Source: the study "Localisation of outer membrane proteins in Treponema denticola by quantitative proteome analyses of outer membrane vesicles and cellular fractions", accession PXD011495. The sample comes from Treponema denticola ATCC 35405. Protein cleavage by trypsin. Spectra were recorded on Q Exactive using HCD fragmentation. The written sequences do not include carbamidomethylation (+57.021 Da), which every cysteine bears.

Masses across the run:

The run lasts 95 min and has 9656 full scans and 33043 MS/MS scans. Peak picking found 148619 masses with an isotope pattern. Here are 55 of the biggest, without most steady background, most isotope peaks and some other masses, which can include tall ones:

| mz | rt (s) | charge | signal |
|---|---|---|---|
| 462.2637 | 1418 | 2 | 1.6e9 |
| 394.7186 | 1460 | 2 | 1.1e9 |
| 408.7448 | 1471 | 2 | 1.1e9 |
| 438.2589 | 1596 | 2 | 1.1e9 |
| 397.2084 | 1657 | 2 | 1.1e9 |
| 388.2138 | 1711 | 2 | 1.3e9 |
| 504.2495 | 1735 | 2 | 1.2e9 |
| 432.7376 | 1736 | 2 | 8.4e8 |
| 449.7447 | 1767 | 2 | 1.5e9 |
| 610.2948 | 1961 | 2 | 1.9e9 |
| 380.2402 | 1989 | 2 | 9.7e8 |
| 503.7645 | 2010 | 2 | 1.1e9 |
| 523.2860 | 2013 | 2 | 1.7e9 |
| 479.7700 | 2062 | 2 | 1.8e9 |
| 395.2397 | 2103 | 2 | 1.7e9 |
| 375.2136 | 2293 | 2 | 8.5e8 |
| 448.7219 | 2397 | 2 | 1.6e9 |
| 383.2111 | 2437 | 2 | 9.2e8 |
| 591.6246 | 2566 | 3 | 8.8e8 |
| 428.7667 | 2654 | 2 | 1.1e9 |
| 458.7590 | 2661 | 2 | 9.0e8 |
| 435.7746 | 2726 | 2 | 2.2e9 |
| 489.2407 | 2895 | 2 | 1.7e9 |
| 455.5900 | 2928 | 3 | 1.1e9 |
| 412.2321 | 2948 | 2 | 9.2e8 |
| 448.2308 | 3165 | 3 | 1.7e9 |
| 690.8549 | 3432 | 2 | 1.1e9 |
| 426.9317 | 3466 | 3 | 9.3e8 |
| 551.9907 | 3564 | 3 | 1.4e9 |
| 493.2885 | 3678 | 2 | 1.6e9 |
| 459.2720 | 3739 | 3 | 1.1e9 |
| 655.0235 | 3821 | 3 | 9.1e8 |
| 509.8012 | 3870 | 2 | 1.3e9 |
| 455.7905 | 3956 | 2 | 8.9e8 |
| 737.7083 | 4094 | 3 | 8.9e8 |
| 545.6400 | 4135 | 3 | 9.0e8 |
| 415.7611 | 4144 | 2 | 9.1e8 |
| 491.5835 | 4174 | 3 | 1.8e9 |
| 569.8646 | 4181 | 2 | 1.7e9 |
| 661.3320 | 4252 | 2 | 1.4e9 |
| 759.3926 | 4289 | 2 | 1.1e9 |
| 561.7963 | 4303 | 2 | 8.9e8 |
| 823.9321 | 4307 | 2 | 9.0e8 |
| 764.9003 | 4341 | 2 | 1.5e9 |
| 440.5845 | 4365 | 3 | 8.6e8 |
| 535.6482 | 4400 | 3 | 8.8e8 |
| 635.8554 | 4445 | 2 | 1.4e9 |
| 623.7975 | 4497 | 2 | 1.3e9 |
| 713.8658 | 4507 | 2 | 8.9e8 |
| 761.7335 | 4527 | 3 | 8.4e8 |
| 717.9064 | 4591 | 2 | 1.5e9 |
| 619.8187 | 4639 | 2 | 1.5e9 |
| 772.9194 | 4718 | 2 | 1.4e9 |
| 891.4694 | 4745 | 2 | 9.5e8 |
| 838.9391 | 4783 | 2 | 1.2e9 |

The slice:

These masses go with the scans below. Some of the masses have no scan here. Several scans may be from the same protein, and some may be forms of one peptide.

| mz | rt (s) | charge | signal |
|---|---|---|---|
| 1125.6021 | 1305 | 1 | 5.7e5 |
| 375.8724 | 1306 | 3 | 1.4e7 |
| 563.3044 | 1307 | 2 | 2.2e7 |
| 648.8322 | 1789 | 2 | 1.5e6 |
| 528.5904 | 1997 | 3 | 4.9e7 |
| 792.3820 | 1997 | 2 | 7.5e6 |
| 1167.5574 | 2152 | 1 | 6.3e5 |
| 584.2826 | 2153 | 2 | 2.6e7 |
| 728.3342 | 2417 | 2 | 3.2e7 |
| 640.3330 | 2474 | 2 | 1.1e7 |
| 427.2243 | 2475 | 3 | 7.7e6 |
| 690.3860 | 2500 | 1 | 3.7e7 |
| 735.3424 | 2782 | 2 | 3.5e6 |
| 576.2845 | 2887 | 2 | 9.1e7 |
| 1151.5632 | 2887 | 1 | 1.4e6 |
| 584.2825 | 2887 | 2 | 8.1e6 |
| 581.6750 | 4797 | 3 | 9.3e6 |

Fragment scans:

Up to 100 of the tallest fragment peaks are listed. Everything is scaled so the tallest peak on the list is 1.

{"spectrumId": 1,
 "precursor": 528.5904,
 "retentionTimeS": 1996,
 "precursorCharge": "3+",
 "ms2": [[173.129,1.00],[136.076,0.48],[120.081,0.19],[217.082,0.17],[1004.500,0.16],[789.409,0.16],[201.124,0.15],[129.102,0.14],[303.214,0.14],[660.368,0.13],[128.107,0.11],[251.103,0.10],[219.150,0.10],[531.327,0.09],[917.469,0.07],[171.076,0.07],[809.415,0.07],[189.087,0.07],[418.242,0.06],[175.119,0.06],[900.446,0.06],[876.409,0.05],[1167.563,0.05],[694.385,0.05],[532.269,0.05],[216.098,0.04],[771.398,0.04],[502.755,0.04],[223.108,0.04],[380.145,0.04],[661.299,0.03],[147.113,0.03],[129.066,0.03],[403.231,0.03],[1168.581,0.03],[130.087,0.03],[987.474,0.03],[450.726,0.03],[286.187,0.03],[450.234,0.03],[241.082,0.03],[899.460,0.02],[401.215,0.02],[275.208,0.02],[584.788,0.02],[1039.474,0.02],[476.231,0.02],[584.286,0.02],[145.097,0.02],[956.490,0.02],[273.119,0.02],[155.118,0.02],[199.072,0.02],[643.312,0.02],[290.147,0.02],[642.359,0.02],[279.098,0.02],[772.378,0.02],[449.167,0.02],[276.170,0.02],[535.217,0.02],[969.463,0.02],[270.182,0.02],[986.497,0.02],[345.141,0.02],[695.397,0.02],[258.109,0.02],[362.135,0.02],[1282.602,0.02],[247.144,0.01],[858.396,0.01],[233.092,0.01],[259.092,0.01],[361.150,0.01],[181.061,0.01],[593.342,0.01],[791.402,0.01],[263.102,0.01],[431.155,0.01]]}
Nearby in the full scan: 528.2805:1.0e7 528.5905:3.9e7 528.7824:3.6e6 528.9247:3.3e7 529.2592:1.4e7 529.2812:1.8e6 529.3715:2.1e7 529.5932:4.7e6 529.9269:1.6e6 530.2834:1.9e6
Peak labels: 147.113 y1, 303.214 y2, 418.242 y3, 531.327 y4, 660.368 y5, 789.409 y6, 917.469 y7, 1004.500 y8, 502.755 y8^2, 1167.563 y9, 584.286 y9^2, 1282.602 y10, 201.124 b2, 129.102 y1-H2O, 130.087 y1-NH3, 286.187 y2-NH3, 401.215 y3-NH3, 642.359 y5-H2O, 771.398 y6-H2O, 772.378 y6-NH3, 899.460 y7-H2O, 900.446 y7-NH3, 450.234 y7-H2O^2, 450.726 y7-NH3^2, 986.497 y8-H2O, 987.474 y8-NH3, 173.129 a2, 189.087 int(TD-CO), 199.072 int(TD-H2O), 216.098 int(SQ), 217.082 int(TD), 223.108 int(YS-CO), 233.092 int(YS-H2O), 241.082 int(EE-H2O), 251.103 int(YS), 258.109 int(QE), 259.092 int(EE), 279.098 int(DY), 345.141 int(SQE), 362.135 int(TDY-H2O), 380.145 int(TDY), 136.076 imm(Y), 584.788 y9^2 13C
Peptide call: TVTDYSQEEIDRK - 99%
From: Elongation factor G (TDE_0947, Q73P52)

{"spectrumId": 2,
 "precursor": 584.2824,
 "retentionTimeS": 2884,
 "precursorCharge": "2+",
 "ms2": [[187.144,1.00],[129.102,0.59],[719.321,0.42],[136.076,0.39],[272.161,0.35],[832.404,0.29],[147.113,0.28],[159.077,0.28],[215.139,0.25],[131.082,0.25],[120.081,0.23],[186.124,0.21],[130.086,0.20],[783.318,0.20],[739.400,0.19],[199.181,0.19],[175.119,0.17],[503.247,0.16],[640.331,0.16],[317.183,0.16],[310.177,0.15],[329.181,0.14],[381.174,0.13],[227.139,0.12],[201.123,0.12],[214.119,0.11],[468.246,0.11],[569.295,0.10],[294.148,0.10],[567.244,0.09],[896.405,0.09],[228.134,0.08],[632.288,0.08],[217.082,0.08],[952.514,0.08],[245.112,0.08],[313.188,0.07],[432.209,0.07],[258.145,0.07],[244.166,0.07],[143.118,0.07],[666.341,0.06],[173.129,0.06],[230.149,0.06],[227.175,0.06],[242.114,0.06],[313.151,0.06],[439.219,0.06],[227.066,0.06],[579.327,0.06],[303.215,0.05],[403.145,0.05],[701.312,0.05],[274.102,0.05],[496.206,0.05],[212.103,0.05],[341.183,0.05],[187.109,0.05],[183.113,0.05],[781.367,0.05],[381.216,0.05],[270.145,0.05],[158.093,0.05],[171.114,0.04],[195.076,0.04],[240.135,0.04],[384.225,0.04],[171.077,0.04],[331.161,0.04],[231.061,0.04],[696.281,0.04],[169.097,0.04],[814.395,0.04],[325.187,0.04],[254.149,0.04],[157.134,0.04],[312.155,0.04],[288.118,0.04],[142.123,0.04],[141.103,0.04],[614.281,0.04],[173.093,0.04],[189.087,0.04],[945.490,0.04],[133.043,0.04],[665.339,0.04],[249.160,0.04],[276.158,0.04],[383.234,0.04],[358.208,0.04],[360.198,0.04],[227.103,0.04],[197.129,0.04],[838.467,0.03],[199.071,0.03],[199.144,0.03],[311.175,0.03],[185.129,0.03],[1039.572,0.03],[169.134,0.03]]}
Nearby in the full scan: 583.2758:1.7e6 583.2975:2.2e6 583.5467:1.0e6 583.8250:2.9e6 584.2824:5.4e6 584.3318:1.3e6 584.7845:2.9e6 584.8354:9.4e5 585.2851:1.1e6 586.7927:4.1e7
Peak labels: 147.113 y1, 294.148 y2, 381.174 y3, 496.206 y4, 567.244 y5, 696.281 y6, 783.318 y7, 896.405 y8, 159.077 b2, 272.161 b3, 129.102 y1-H2O, 130.086 y1-NH3, 230.149 y2-CH4SO, 317.183 y3-CH4SO, 432.209 y4-CH4SO, 503.247 y5-CH4SO, 632.288 y6-CH4SO, 719.321 y7-CH4SO, 832.404 y8-CH4SO, 945.490 y9-CH4SO, 254.149 b3-H2O, 131.082 a2, 244.166 a3, 274.102 int(ADS), 288.118 int(SEA), 403.145 int(SEAD)
Peptide call: SAILSEADSM(ox)K - 99%
From: Large ribosomal subunit protein bL35 (rpmI, Q73KR2)

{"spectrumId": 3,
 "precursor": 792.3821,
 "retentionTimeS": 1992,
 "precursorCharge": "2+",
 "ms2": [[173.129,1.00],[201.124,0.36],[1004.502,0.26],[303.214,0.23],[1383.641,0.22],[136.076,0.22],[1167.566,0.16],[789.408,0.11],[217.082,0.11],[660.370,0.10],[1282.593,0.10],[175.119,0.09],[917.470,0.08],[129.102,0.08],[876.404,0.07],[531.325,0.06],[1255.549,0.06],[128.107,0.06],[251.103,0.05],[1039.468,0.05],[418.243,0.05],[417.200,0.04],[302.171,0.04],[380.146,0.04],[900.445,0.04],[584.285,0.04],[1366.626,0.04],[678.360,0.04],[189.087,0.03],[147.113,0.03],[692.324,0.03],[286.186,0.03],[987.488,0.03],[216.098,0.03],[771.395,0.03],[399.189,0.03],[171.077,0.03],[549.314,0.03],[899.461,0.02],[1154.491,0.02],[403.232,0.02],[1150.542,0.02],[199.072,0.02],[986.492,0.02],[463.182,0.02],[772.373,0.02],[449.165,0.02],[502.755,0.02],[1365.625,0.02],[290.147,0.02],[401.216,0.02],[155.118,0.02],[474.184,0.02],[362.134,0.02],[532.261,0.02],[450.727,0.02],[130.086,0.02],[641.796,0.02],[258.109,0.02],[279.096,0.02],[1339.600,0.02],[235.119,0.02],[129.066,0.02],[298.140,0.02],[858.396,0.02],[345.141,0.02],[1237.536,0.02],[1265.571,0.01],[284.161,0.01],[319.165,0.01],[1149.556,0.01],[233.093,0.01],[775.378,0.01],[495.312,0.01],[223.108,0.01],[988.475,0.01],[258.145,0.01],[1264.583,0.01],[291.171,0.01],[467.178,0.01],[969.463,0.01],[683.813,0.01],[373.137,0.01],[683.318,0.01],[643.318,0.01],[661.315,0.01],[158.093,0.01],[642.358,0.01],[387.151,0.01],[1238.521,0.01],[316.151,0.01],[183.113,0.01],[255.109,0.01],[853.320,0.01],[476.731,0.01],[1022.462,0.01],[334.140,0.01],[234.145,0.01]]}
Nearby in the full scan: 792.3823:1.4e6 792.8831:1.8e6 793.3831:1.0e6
Same neutral mass as scan 1, at another charge and at about the same time. The peaks in common include that scan's y5, y6, y7, y8, y8^2, y9, y9^2 and y10.
Peak labels: 147.113 y1, 303.214 y2, 418.243 y3, 531.325 y4, 660.370 y5, 789.408 y6, 917.470 y7, 1004.502 y8, 502.755 y8^2, 1167.566 y9, 584.285 y9^2, 1282.593 y10, 641.796 y10^2, 1383.641 y11, 692.324 y11^2, 201.124 b2, 302.171 b3, 417.200 b4, 129.102 y1-H2O, 130.086 y1-NH3, 286.186 y2-NH3, 401.216 y3-NH3, 642.358 y5-H2O, 771.395 y6-H2O, 899.461 y7-H2O, 900.445 y7-NH3, 450.727 y7-NH3^2, 986.492 y8-H2O, 1149.556 y9-H2O, 1150.542 y9-NH3, 1264.583 y10-H2O, 1265.571 y10-NH3, 1365.625 y11-H2O, 1366.626 y11-NH3, 683.318 y11-H2O^2, 683.813 y11-NH3^2, 183.113 b2-H2O, 284.161 b3-H2O, 399.189 b4-H2O, 173.129 a2, 189.087 int(TD-CO), 199.072 int(TD-H2O), 216.098 int(SQ), 217.082 int(TD), 223.108 int(YS-CO), 233.093 int(YS-H2O), 251.103 int(YS), 258.109 int(QE), 279.096 int(DY), 298.140 int(VTD-H2O), 316.151 int(VTD), 345.141 int(SQE), 362.134 int(TDY-H2O), 380.146 int(TDY), 387.151 int(QEE), 467.178 int(TDYS), 474.184 int(SQEE), 136.076 imm(Y)
Peptide call: TVTDYSQEEIDRK - 99%
From: Elongation factor G (TDE_0947, Q73P52)

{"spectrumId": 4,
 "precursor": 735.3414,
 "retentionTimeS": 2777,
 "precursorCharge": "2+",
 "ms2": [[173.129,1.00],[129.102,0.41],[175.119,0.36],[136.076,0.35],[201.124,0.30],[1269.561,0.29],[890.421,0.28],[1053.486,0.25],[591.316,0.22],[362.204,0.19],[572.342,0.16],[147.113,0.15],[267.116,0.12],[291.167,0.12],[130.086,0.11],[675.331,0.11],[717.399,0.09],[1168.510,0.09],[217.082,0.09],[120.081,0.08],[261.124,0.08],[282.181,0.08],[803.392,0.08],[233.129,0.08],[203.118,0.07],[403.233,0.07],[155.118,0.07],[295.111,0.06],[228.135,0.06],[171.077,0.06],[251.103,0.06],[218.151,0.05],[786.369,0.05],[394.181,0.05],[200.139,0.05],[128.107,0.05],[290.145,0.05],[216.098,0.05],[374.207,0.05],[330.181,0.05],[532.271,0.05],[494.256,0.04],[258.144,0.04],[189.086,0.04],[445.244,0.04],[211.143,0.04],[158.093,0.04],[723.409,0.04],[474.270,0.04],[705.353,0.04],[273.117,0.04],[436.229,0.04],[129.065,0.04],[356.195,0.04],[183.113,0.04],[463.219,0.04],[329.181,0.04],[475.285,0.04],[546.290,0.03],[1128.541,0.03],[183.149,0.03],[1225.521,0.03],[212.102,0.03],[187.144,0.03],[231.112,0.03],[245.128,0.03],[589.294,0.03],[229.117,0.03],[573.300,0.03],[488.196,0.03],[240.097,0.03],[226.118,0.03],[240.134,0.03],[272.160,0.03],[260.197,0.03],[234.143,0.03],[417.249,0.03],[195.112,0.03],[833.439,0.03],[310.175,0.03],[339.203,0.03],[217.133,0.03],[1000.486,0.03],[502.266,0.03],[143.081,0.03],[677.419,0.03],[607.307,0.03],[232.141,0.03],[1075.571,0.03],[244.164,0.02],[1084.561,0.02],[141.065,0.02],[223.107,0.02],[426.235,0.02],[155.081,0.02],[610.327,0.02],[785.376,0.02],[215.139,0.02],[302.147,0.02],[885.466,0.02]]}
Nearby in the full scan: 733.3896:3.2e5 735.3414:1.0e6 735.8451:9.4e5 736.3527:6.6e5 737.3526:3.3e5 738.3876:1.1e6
Compared with scan 1, the neutral mass is about 114.08 Da lighter. Shared peaks include scan 1's b2. Moved by the same mass: that scan's y6 to 675.331 (y5 here), y7 to 803.392 (y6 here), y8 to 890.421 (y7 here), y9 to 1053.486 (y8 here), y10 to 1168.510 (y9 here).
Peak labels: 175.119 y1, 290.145 y2, 403.233 y3, 532.271 y4, 675.331 y5, 803.392 y6, 890.421 y7, 1053.486 y8, 1168.510 y9, 1269.561 y10, 201.124 b2, 158.093 y1-NH3, 273.117 y2-NH3, 785.376 y6-H2O, 786.369 y6-NH3, 183.113 b2-H2O, 173.129 a2, 189.086 int(TD-CO), 216.098 int(SQ), 217.082 int(TD), 223.107 int(YS-CO), 229.117 int(ID), 251.103 int(YS), 488.196 int(SQE(me)E), 136.076 imm(Y)
Peptide call: TVTDYSQE(me)EIDR - 55% / TVTDYSQEE(me)IDR - 35%
Too few site-determining ions to place the modification firmly.
From: Elongation factor G (TDE_0947, Q73P52)

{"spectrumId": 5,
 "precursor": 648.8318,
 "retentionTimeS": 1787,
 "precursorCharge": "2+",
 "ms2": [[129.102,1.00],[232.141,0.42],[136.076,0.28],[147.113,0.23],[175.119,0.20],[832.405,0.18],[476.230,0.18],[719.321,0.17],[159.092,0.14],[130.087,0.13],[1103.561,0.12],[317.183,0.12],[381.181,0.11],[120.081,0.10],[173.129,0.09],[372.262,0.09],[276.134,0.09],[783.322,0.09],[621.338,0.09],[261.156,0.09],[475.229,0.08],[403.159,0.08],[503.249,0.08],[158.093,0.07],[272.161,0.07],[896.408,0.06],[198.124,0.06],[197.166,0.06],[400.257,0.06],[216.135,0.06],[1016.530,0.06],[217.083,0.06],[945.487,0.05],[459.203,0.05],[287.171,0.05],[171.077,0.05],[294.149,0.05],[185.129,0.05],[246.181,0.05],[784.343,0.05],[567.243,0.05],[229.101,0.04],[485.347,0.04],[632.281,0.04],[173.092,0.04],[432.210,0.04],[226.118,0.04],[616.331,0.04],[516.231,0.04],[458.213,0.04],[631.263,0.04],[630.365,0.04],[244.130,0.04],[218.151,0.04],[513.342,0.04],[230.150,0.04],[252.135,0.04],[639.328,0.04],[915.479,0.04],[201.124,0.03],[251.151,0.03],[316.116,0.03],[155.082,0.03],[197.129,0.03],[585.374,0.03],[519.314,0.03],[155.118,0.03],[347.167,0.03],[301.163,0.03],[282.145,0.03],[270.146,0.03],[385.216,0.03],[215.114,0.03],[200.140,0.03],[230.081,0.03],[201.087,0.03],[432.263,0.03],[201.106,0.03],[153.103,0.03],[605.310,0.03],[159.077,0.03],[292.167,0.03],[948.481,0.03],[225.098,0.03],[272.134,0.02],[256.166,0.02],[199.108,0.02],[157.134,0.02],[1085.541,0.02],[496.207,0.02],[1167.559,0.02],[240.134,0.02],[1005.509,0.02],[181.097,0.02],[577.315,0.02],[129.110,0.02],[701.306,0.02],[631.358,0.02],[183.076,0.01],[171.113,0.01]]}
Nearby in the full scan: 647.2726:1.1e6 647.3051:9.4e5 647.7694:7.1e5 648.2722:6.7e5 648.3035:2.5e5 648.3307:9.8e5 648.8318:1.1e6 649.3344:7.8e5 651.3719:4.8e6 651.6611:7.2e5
Peak labels: 147.113 y1, 294.149 y2, 381.181 y3, 496.207 y4, 567.243 y5, 783.322 y7, 896.408 y8, 1167.559 y11, 216.135 b2, 287.171 b3, 400.257 b4, 513.342 b5, 915.479 b9, 129.102 y1-H2O, 130.087 y1-NH3, 230.150 y2-CH4SO, 317.183 y3-CH4SO, 432.210 y4-CH4SO, 503.249 y5-CH4SO, 719.321 y7-CH4SO, 832.405 y8-CH4SO, 945.487 y9-CH4SO, 1016.530 y10-CH4SO, 1103.561 y11-CH4SO, 198.124 b2-H2O, 199.108 b2-NH3, 270.146 b3-NH3, 372.262 a4, 485.347 a5, 616.331 precursor-CH4SO^2, 639.328 precursor-H2O^2
Peptide call: KSAILSEADSM(ox)K picked at isotope +1 - 99%
From: Large ribosomal subunit protein bL35 (rpmI, Q73KR2)

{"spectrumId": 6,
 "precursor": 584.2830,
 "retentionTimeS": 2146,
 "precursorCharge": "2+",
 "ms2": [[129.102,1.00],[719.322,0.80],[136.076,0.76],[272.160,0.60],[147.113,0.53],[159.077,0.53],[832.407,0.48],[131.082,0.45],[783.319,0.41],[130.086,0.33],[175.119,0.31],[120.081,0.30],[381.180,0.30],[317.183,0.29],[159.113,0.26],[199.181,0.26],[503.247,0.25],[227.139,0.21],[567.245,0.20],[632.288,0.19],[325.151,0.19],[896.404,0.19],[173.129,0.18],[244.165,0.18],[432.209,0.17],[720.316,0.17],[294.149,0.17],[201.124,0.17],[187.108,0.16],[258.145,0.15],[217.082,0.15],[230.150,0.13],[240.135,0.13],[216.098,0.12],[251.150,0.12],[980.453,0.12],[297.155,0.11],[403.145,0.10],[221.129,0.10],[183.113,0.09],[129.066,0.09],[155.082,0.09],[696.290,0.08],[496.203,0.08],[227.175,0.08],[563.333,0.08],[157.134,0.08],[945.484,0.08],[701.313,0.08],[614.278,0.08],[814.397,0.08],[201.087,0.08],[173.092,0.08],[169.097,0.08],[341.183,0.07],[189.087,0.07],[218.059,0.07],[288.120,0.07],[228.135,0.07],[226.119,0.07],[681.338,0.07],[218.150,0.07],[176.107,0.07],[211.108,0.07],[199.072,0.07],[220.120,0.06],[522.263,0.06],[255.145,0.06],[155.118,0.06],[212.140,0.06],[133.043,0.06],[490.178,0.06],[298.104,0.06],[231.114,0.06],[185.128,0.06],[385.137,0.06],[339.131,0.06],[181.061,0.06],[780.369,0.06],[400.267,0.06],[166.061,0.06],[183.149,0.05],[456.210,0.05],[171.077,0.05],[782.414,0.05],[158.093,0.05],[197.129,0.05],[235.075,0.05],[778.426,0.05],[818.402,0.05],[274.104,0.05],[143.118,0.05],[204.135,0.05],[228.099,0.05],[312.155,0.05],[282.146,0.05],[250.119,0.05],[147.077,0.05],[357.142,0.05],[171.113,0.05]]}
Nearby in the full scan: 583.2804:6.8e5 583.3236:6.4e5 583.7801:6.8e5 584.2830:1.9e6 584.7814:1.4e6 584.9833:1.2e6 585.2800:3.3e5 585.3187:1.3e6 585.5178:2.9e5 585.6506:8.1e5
The same precursor as scan 2, but 12 min earlier. Shared peaks include scan 2's y1, y2, y3, y4, y5, y6, y7 and y8.
Peak labels: 147.113 y1, 294.149 y2, 381.180 y3, 496.203 y4, 567.245 y5, 696.290 y6, 783.319 y7, 896.404 y8, 159.077 b2, 272.160 b3, 129.102 y1-H2O, 130.086 y1-NH3, 230.150 y2-CH4SO, 317.183 y3-CH4SO, 432.209 y4-CH4SO, 503.247 y5-CH4SO, 632.288 y6-CH4SO, 719.322 y7-CH4SO, 832.407 y8-CH4SO, 945.484 y9-CH4SO, 131.082 a2, 244.165 a3, 274.104 int(ADS), 288.120 int(SEA), 403.145 int(SEAD)
Peptide call: SAILSEADSM(ox)K - 99%
From: Large ribosomal subunit protein bL35 (rpmI, Q73KR2)

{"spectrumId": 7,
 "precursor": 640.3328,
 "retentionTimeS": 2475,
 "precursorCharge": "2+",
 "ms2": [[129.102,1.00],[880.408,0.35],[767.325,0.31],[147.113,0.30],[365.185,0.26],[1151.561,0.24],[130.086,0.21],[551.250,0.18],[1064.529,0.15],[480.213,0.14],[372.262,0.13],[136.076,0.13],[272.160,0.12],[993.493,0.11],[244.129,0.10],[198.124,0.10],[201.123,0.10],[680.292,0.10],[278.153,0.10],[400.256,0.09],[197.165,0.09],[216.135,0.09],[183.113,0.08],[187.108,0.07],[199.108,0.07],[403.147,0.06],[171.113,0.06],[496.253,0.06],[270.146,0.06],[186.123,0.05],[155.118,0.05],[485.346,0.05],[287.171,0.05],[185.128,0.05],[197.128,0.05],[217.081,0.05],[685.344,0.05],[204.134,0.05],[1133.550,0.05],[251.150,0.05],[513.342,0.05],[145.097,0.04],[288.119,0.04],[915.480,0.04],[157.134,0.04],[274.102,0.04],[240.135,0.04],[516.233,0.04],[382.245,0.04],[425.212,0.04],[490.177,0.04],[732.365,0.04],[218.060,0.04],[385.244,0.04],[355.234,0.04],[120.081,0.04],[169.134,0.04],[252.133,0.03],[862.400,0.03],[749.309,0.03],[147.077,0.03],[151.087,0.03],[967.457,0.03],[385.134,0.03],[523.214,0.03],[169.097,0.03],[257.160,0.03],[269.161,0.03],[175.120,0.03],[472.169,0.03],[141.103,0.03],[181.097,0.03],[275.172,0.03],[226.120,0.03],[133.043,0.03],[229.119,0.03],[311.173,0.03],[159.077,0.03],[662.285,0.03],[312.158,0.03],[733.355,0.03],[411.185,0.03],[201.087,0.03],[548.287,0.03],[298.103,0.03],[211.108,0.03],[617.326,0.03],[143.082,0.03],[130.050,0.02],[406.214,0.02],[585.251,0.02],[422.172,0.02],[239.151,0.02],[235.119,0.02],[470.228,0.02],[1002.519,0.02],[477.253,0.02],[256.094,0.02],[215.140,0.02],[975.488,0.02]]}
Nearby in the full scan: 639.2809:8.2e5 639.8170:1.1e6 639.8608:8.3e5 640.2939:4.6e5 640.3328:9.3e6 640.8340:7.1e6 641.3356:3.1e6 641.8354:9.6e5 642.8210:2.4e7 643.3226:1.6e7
Peak labels: 147.113 y1, 278.153 y2, 365.185 y3, 480.213 y4, 551.250 y5, 680.292 y6, 767.325 y7, 880.408 y8, 993.493 y9, 1064.529 y10, 1151.561 y11, 216.135 b2, 287.171 b3, 400.256 b4, 513.342 b5, 915.480 b9, 1002.519 b10, 1133.550 b11, 129.102 y1-H2O, 130.086 y1-NH3, 662.285 y6-H2O, 749.309 y7-H2O, 862.400 y8-H2O, 975.488 y9-H2O, 198.124 b2-H2O, 199.108 b2-NH3, 269.161 b3-H2O, 270.146 b3-NH3, 382.245 b4-H2O, 372.262 a4, 485.346 a5, 157.134 int(AI-CO), 159.077 int(SA), 183.113 int(LS-H2O), 185.128 int(AI), 201.087 int(EA), 201.123 int(LS), 217.081 int(SE), 256.094 int(ADS-H2O), 272.160 int(SAI), 274.102 int(ADS), 288.119 int(SEA), 385.244 int(SAIL), 403.147 int(SEAD)
Peptide call: KSAILSEADSMK - 99%
From: Large ribosomal subunit protein bL35 (rpmI, Q73KR2)

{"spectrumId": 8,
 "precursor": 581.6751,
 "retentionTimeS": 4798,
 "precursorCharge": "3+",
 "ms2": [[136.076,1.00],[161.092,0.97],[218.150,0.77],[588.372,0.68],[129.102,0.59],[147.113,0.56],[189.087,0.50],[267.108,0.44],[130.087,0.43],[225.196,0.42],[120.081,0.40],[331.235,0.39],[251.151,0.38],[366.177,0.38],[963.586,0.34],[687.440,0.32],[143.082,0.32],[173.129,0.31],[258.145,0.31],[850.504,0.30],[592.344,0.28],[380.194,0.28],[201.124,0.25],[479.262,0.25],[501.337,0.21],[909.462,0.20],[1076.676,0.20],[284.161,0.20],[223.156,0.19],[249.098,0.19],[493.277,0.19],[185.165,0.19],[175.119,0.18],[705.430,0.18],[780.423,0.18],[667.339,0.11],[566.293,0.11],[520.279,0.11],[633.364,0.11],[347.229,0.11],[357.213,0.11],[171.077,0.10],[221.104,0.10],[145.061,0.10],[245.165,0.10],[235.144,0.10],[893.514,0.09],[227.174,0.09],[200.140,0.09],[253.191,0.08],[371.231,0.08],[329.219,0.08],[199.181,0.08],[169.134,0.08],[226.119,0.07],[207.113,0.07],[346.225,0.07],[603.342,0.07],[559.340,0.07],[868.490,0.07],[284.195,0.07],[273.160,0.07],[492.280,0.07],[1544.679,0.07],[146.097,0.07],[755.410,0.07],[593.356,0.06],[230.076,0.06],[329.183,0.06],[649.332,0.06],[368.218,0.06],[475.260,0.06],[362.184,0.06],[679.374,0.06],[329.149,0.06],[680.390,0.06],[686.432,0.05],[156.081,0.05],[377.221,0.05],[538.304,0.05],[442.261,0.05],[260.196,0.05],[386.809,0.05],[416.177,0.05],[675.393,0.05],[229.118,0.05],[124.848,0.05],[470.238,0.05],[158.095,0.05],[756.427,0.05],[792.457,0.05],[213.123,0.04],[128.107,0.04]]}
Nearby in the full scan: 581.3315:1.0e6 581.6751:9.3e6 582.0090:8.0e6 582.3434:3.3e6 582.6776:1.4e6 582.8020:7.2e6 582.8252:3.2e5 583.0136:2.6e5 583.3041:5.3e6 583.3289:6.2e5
Peak labels: 147.113 y1, 218.150 y2, 331.235 y3, 501.337 y5, 588.372 y6, 687.440 y7, 850.504 y8, 963.586 y9, 1076.676 y10, 189.087 b2, 667.339 b6, 780.423 b7, 893.514 b8, 129.102 y1-H2O, 130.087 y1-NH3, 200.140 y2-H2O, 201.124 y2-NH3, 171.077 b2-H2O, 284.161 b3-H2O, 649.332 b6-H2O, 161.092 a2, 145.061 int(SG), 199.181 int(LL-CO), 223.156 int(HL-CO), 227.174 int(LL), 229.118 int(VE), 249.098 int(EH-H2O), 251.151 int(HL), 258.145 int(SGL), 267.108 int(EH), 284.195 int(GLI), 357.213 int(VSGL), 362.184 int(EHL-H2O), 366.177 int(VEH), 371.231 int(SGLI), 380.194 int(EHL), 479.262 int(LVEH), 493.277 int(EHLL), 136.076 imm(Y)
Peptide call: TSLVEHLLYVSGLIAK - 99%
From: Elongation factor G (TDE_0947, Q73P52)

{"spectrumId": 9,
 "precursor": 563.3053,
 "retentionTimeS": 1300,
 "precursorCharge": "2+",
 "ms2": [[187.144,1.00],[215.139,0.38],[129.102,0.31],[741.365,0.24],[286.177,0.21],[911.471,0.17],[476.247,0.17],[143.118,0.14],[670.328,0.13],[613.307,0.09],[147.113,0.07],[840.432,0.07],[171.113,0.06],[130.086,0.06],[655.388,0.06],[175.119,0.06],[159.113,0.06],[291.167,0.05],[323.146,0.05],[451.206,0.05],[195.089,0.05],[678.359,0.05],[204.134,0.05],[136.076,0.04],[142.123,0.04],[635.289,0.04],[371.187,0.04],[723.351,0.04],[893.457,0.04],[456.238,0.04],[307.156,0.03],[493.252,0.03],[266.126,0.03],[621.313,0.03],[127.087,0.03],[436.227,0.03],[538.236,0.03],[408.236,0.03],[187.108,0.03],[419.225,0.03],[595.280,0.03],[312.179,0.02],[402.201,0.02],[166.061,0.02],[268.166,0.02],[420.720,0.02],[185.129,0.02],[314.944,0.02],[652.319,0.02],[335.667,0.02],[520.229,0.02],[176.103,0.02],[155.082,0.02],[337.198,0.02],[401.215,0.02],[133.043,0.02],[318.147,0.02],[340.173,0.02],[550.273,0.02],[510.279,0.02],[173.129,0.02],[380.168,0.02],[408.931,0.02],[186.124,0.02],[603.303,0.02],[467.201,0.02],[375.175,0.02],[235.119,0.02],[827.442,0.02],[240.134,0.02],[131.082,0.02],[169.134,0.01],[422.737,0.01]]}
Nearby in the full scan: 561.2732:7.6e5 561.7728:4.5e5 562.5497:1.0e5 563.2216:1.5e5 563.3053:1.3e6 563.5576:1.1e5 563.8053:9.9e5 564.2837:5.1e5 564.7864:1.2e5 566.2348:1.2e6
Peak labels: 147.113 y1, 204.134 y2, 291.167 y3, 419.225 y4, 476.247 y5, 613.307 y6, 307.156 y6^2, 670.328 y7, 335.667 y7^2, 741.365 y8, 371.187 y8^2, 840.432 y9, 420.720 y9^2, 911.471 y10, 456.238 y10^2, 215.139 b2, 286.177 b3, 129.102 y1-H2O, 130.086 y1-NH3, 186.124 y2-H2O, 187.108 y2-NH3, 401.215 y4-H2O, 402.201 y4-NH3, 652.319 y7-H2O, 723.351 y8-H2O, 893.457 y10-H2O, 268.166 b3-H2O, 187.144 a2, 143.118 int(AV-CO), 171.113 int(AV), 185.129 int(IA), 195.089 int(GH), 266.126 int(AGH), 323.146 int(HGQ), 380.168 int(GHGQ)
Peptide call: TIAVAGHGQSGK - 99%
From: Elongation factor G (TDE_0947, Q73P52)

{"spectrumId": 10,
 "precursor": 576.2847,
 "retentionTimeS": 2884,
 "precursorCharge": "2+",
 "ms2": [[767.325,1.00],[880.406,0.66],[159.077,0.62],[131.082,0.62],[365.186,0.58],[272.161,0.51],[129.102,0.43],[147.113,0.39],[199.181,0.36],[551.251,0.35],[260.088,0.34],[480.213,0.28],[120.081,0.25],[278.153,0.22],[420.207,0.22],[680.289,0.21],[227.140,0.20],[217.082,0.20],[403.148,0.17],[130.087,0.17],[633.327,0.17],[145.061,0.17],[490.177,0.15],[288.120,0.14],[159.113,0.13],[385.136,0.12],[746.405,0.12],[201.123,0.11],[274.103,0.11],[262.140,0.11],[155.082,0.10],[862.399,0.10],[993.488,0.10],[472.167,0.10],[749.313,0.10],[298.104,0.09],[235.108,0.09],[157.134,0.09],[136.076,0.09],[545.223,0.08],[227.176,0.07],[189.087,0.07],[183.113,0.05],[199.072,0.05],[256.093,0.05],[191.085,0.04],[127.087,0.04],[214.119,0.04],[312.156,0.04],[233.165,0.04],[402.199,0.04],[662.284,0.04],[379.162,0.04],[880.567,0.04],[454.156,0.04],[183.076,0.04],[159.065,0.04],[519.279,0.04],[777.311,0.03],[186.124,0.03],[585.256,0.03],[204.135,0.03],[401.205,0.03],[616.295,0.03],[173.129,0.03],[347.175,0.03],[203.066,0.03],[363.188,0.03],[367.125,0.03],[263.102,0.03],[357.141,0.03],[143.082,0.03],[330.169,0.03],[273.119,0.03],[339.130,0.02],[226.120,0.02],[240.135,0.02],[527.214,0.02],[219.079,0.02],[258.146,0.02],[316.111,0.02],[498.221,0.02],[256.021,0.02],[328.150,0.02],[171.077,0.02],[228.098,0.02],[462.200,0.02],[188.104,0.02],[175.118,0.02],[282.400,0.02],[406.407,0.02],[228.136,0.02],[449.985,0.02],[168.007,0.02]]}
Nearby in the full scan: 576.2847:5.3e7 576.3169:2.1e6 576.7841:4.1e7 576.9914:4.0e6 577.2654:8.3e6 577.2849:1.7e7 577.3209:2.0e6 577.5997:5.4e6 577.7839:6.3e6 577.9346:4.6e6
Compared with scan 2, this peptide measures about 16.00 Da lighter. The peaks in common include scan 2's b2, b3 and y1. Shifted by that mass: scan 2's y2 to 278.153, y3 to 365.186, y4 to 480.213, y5 to 551.251, y6 to 680.289.
Peak labels: 147.113 y1, 278.153 y2, 365.186 y3, 480.213 y4, 551.251 y5, 680.289 y6, 767.325 y7, 880.406 y8, 993.488 y9, 159.077 b2, 272.161 b3, 129.102 y1-H2O, 130.087 y1-NH3, 347.175 y3-H2O, 462.200 y4-H2O, 662.284 y6-H2O, 749.313 y7-H2O, 862.399 y8-H2O, 131.082 a2, 173.129 int(LS-CO), 183.113 int(LS-H2O), 189.087 int(SE-CO), 191.085 int(SM-CO), 199.072 int(SE-H2O), 199.181 int(IL-CO), 201.123 int(LS), 203.066 int(DS), 217.082 int(SE), 219.079 int(SM), 227.176 int(IL), 256.093 int(ADS-H2O), 274.103 int(ADS), 288.120 int(SEA), 312.156 int(LSE-H2O), 330.169 int(LSE), 401.205 int(LSEA), 403.148 int(SEAD)
Peptide call: SAILSEADSMK - 99%
From: Large ribosomal subunit protein bL35 (rpmI, Q73KR2)

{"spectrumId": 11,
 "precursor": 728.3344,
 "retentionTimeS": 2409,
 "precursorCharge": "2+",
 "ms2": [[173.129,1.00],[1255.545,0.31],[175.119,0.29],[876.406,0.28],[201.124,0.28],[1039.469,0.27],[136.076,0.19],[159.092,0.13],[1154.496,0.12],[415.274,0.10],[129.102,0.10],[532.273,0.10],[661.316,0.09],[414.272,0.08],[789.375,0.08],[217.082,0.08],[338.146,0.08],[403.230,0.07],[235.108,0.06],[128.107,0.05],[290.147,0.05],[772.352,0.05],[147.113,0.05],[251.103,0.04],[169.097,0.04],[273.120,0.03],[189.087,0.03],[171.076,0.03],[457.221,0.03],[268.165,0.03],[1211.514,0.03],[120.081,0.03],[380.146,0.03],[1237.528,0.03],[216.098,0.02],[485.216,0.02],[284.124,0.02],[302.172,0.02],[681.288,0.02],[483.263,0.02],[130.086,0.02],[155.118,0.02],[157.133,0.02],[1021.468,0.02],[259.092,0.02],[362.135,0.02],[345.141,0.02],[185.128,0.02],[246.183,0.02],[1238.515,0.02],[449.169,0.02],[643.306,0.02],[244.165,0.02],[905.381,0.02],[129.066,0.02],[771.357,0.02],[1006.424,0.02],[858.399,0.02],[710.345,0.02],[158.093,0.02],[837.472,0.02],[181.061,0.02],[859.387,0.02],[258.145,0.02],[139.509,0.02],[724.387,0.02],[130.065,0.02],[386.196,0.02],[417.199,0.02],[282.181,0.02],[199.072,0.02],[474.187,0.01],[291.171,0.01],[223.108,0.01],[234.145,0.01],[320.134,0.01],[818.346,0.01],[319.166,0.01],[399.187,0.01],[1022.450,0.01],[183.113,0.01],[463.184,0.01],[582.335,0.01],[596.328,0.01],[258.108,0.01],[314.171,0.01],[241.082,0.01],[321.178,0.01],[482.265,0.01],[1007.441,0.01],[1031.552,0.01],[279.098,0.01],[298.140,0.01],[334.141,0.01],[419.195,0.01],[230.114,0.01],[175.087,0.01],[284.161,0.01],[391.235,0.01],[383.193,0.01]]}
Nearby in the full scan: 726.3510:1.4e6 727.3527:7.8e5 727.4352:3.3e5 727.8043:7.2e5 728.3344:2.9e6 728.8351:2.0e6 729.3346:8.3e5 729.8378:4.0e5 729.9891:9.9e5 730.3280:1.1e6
Relative to scan 1, the neutral mass is about 128.10 Da lighter. Shared peaks include that scan's b2. Shifted by that mass: that scan's y2 to 175.119 (y1 here), y3 to 290.147 (y2 here), y4 to 403.230 (y3 here), y5 to 532.273 (y4 here), y6 to 661.316 (y5 here).
Peak labels: 175.119 y1, 290.147 y2, 403.230 y3, 532.273 y4, 661.316 y5, 789.375 y6, 876.406 y7, 1039.469 y8, 1154.496 y9, 1255.545 y10, 201.124 b2, 302.172 b3, 417.199 b4, 158.093 y1-NH3, 273.120 y2-NH3, 643.306 y5-H2O, 771.357 y6-H2O, 772.352 y6-NH3, 858.399 y7-H2O, 859.387 y7-NH3, 1021.468 y8-H2O, 1022.450 y8-NH3, 1237.528 y10-H2O, 1238.515 y10-NH3, 183.113 b2-H2O, 284.161 b3-H2O, 399.187 b4-H2O, 173.129 a2, 189.087 int(TD-CO), 199.072 int(TD-H2O), 216.098 int(SQ), 217.082 int(TD), 223.108 int(YS-CO), 230.114 int(QE-CO), 241.082 int(EE-H2O), 251.103 int(YS), 258.108 int(QE), 259.092 int(EE), 279.098 int(DY), 345.141 int(SQE), 362.135 int(TDY-H2O), 380.146 int(TDY), 474.187 int(SQEE), 136.076 imm(Y)
Peptide call: TVTDYSQEEIDR - 99%
From: Elongation factor G (TDE_0947, Q73P52)
Likely co-fragmented peptide: DFWTSHCEASSK, charge 2, m/z 727.80; its peaks: 147.113 y1, 234.145 y2, 321.178 y3, 681.288 y6, 818.346 y7, 905.381 y8, 1006.424 y9

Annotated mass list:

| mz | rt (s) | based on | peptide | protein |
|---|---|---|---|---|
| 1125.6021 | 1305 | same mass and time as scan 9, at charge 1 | TIAVAGHGQSGK | Elongation factor G (Q73P52) |
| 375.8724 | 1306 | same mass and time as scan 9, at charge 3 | TIAVAGHGQSGK | Elongation factor G (Q73P52) |
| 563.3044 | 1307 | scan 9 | TIAVAGHGQSGK | Elongation factor G (Q73P52) |
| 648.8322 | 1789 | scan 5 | KSAILSEADSM(ox)K picked at isotope +1 | rpmI |
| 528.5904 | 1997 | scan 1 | TVTDYSQEEIDRK | Elongation factor G (Q73P52) |
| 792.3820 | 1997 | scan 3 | TVTDYSQEEIDRK | Elongation factor G (Q73P52) |
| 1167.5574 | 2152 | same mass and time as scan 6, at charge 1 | SAILSEADSM(ox)K | rpmI |
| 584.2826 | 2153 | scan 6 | SAILSEADSM(ox)K | rpmI |
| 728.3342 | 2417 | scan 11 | TVTDYSQEEIDR | Elongation factor G (Q73P52) |
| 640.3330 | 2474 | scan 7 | KSAILSEADSMK | rpmI |
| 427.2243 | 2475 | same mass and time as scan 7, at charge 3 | KSAILSEADSMK | rpmI |
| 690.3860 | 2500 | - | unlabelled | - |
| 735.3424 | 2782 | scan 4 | TVTDYSQE(me)EIDR (site uncertain) | Elongation factor G (Q73P52) |
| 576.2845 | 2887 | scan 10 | SAILSEADSMK | rpmI |
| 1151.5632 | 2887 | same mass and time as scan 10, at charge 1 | SAILSEADSMK | rpmI |
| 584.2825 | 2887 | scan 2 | SAILSEADSM(ox)K | rpmI |
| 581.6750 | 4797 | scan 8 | TSLVEHLLYVSGLIAK | Elongation factor G (Q73P52) |

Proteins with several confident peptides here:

- Scans 1, 3, 4, 8, 9 and 11: 4 peptides of Elongation factor G (TDE_0947, Q73P52). These scans cover residues 10-37 and 46-58 of its 692 residues.
- Scans 2, 5, 6, 7 and 10: 2 peptides of Large ribosomal subunit protein bL35 (rpmI, Q73KR2). These scans cover residues 46-57 of its 66 residues.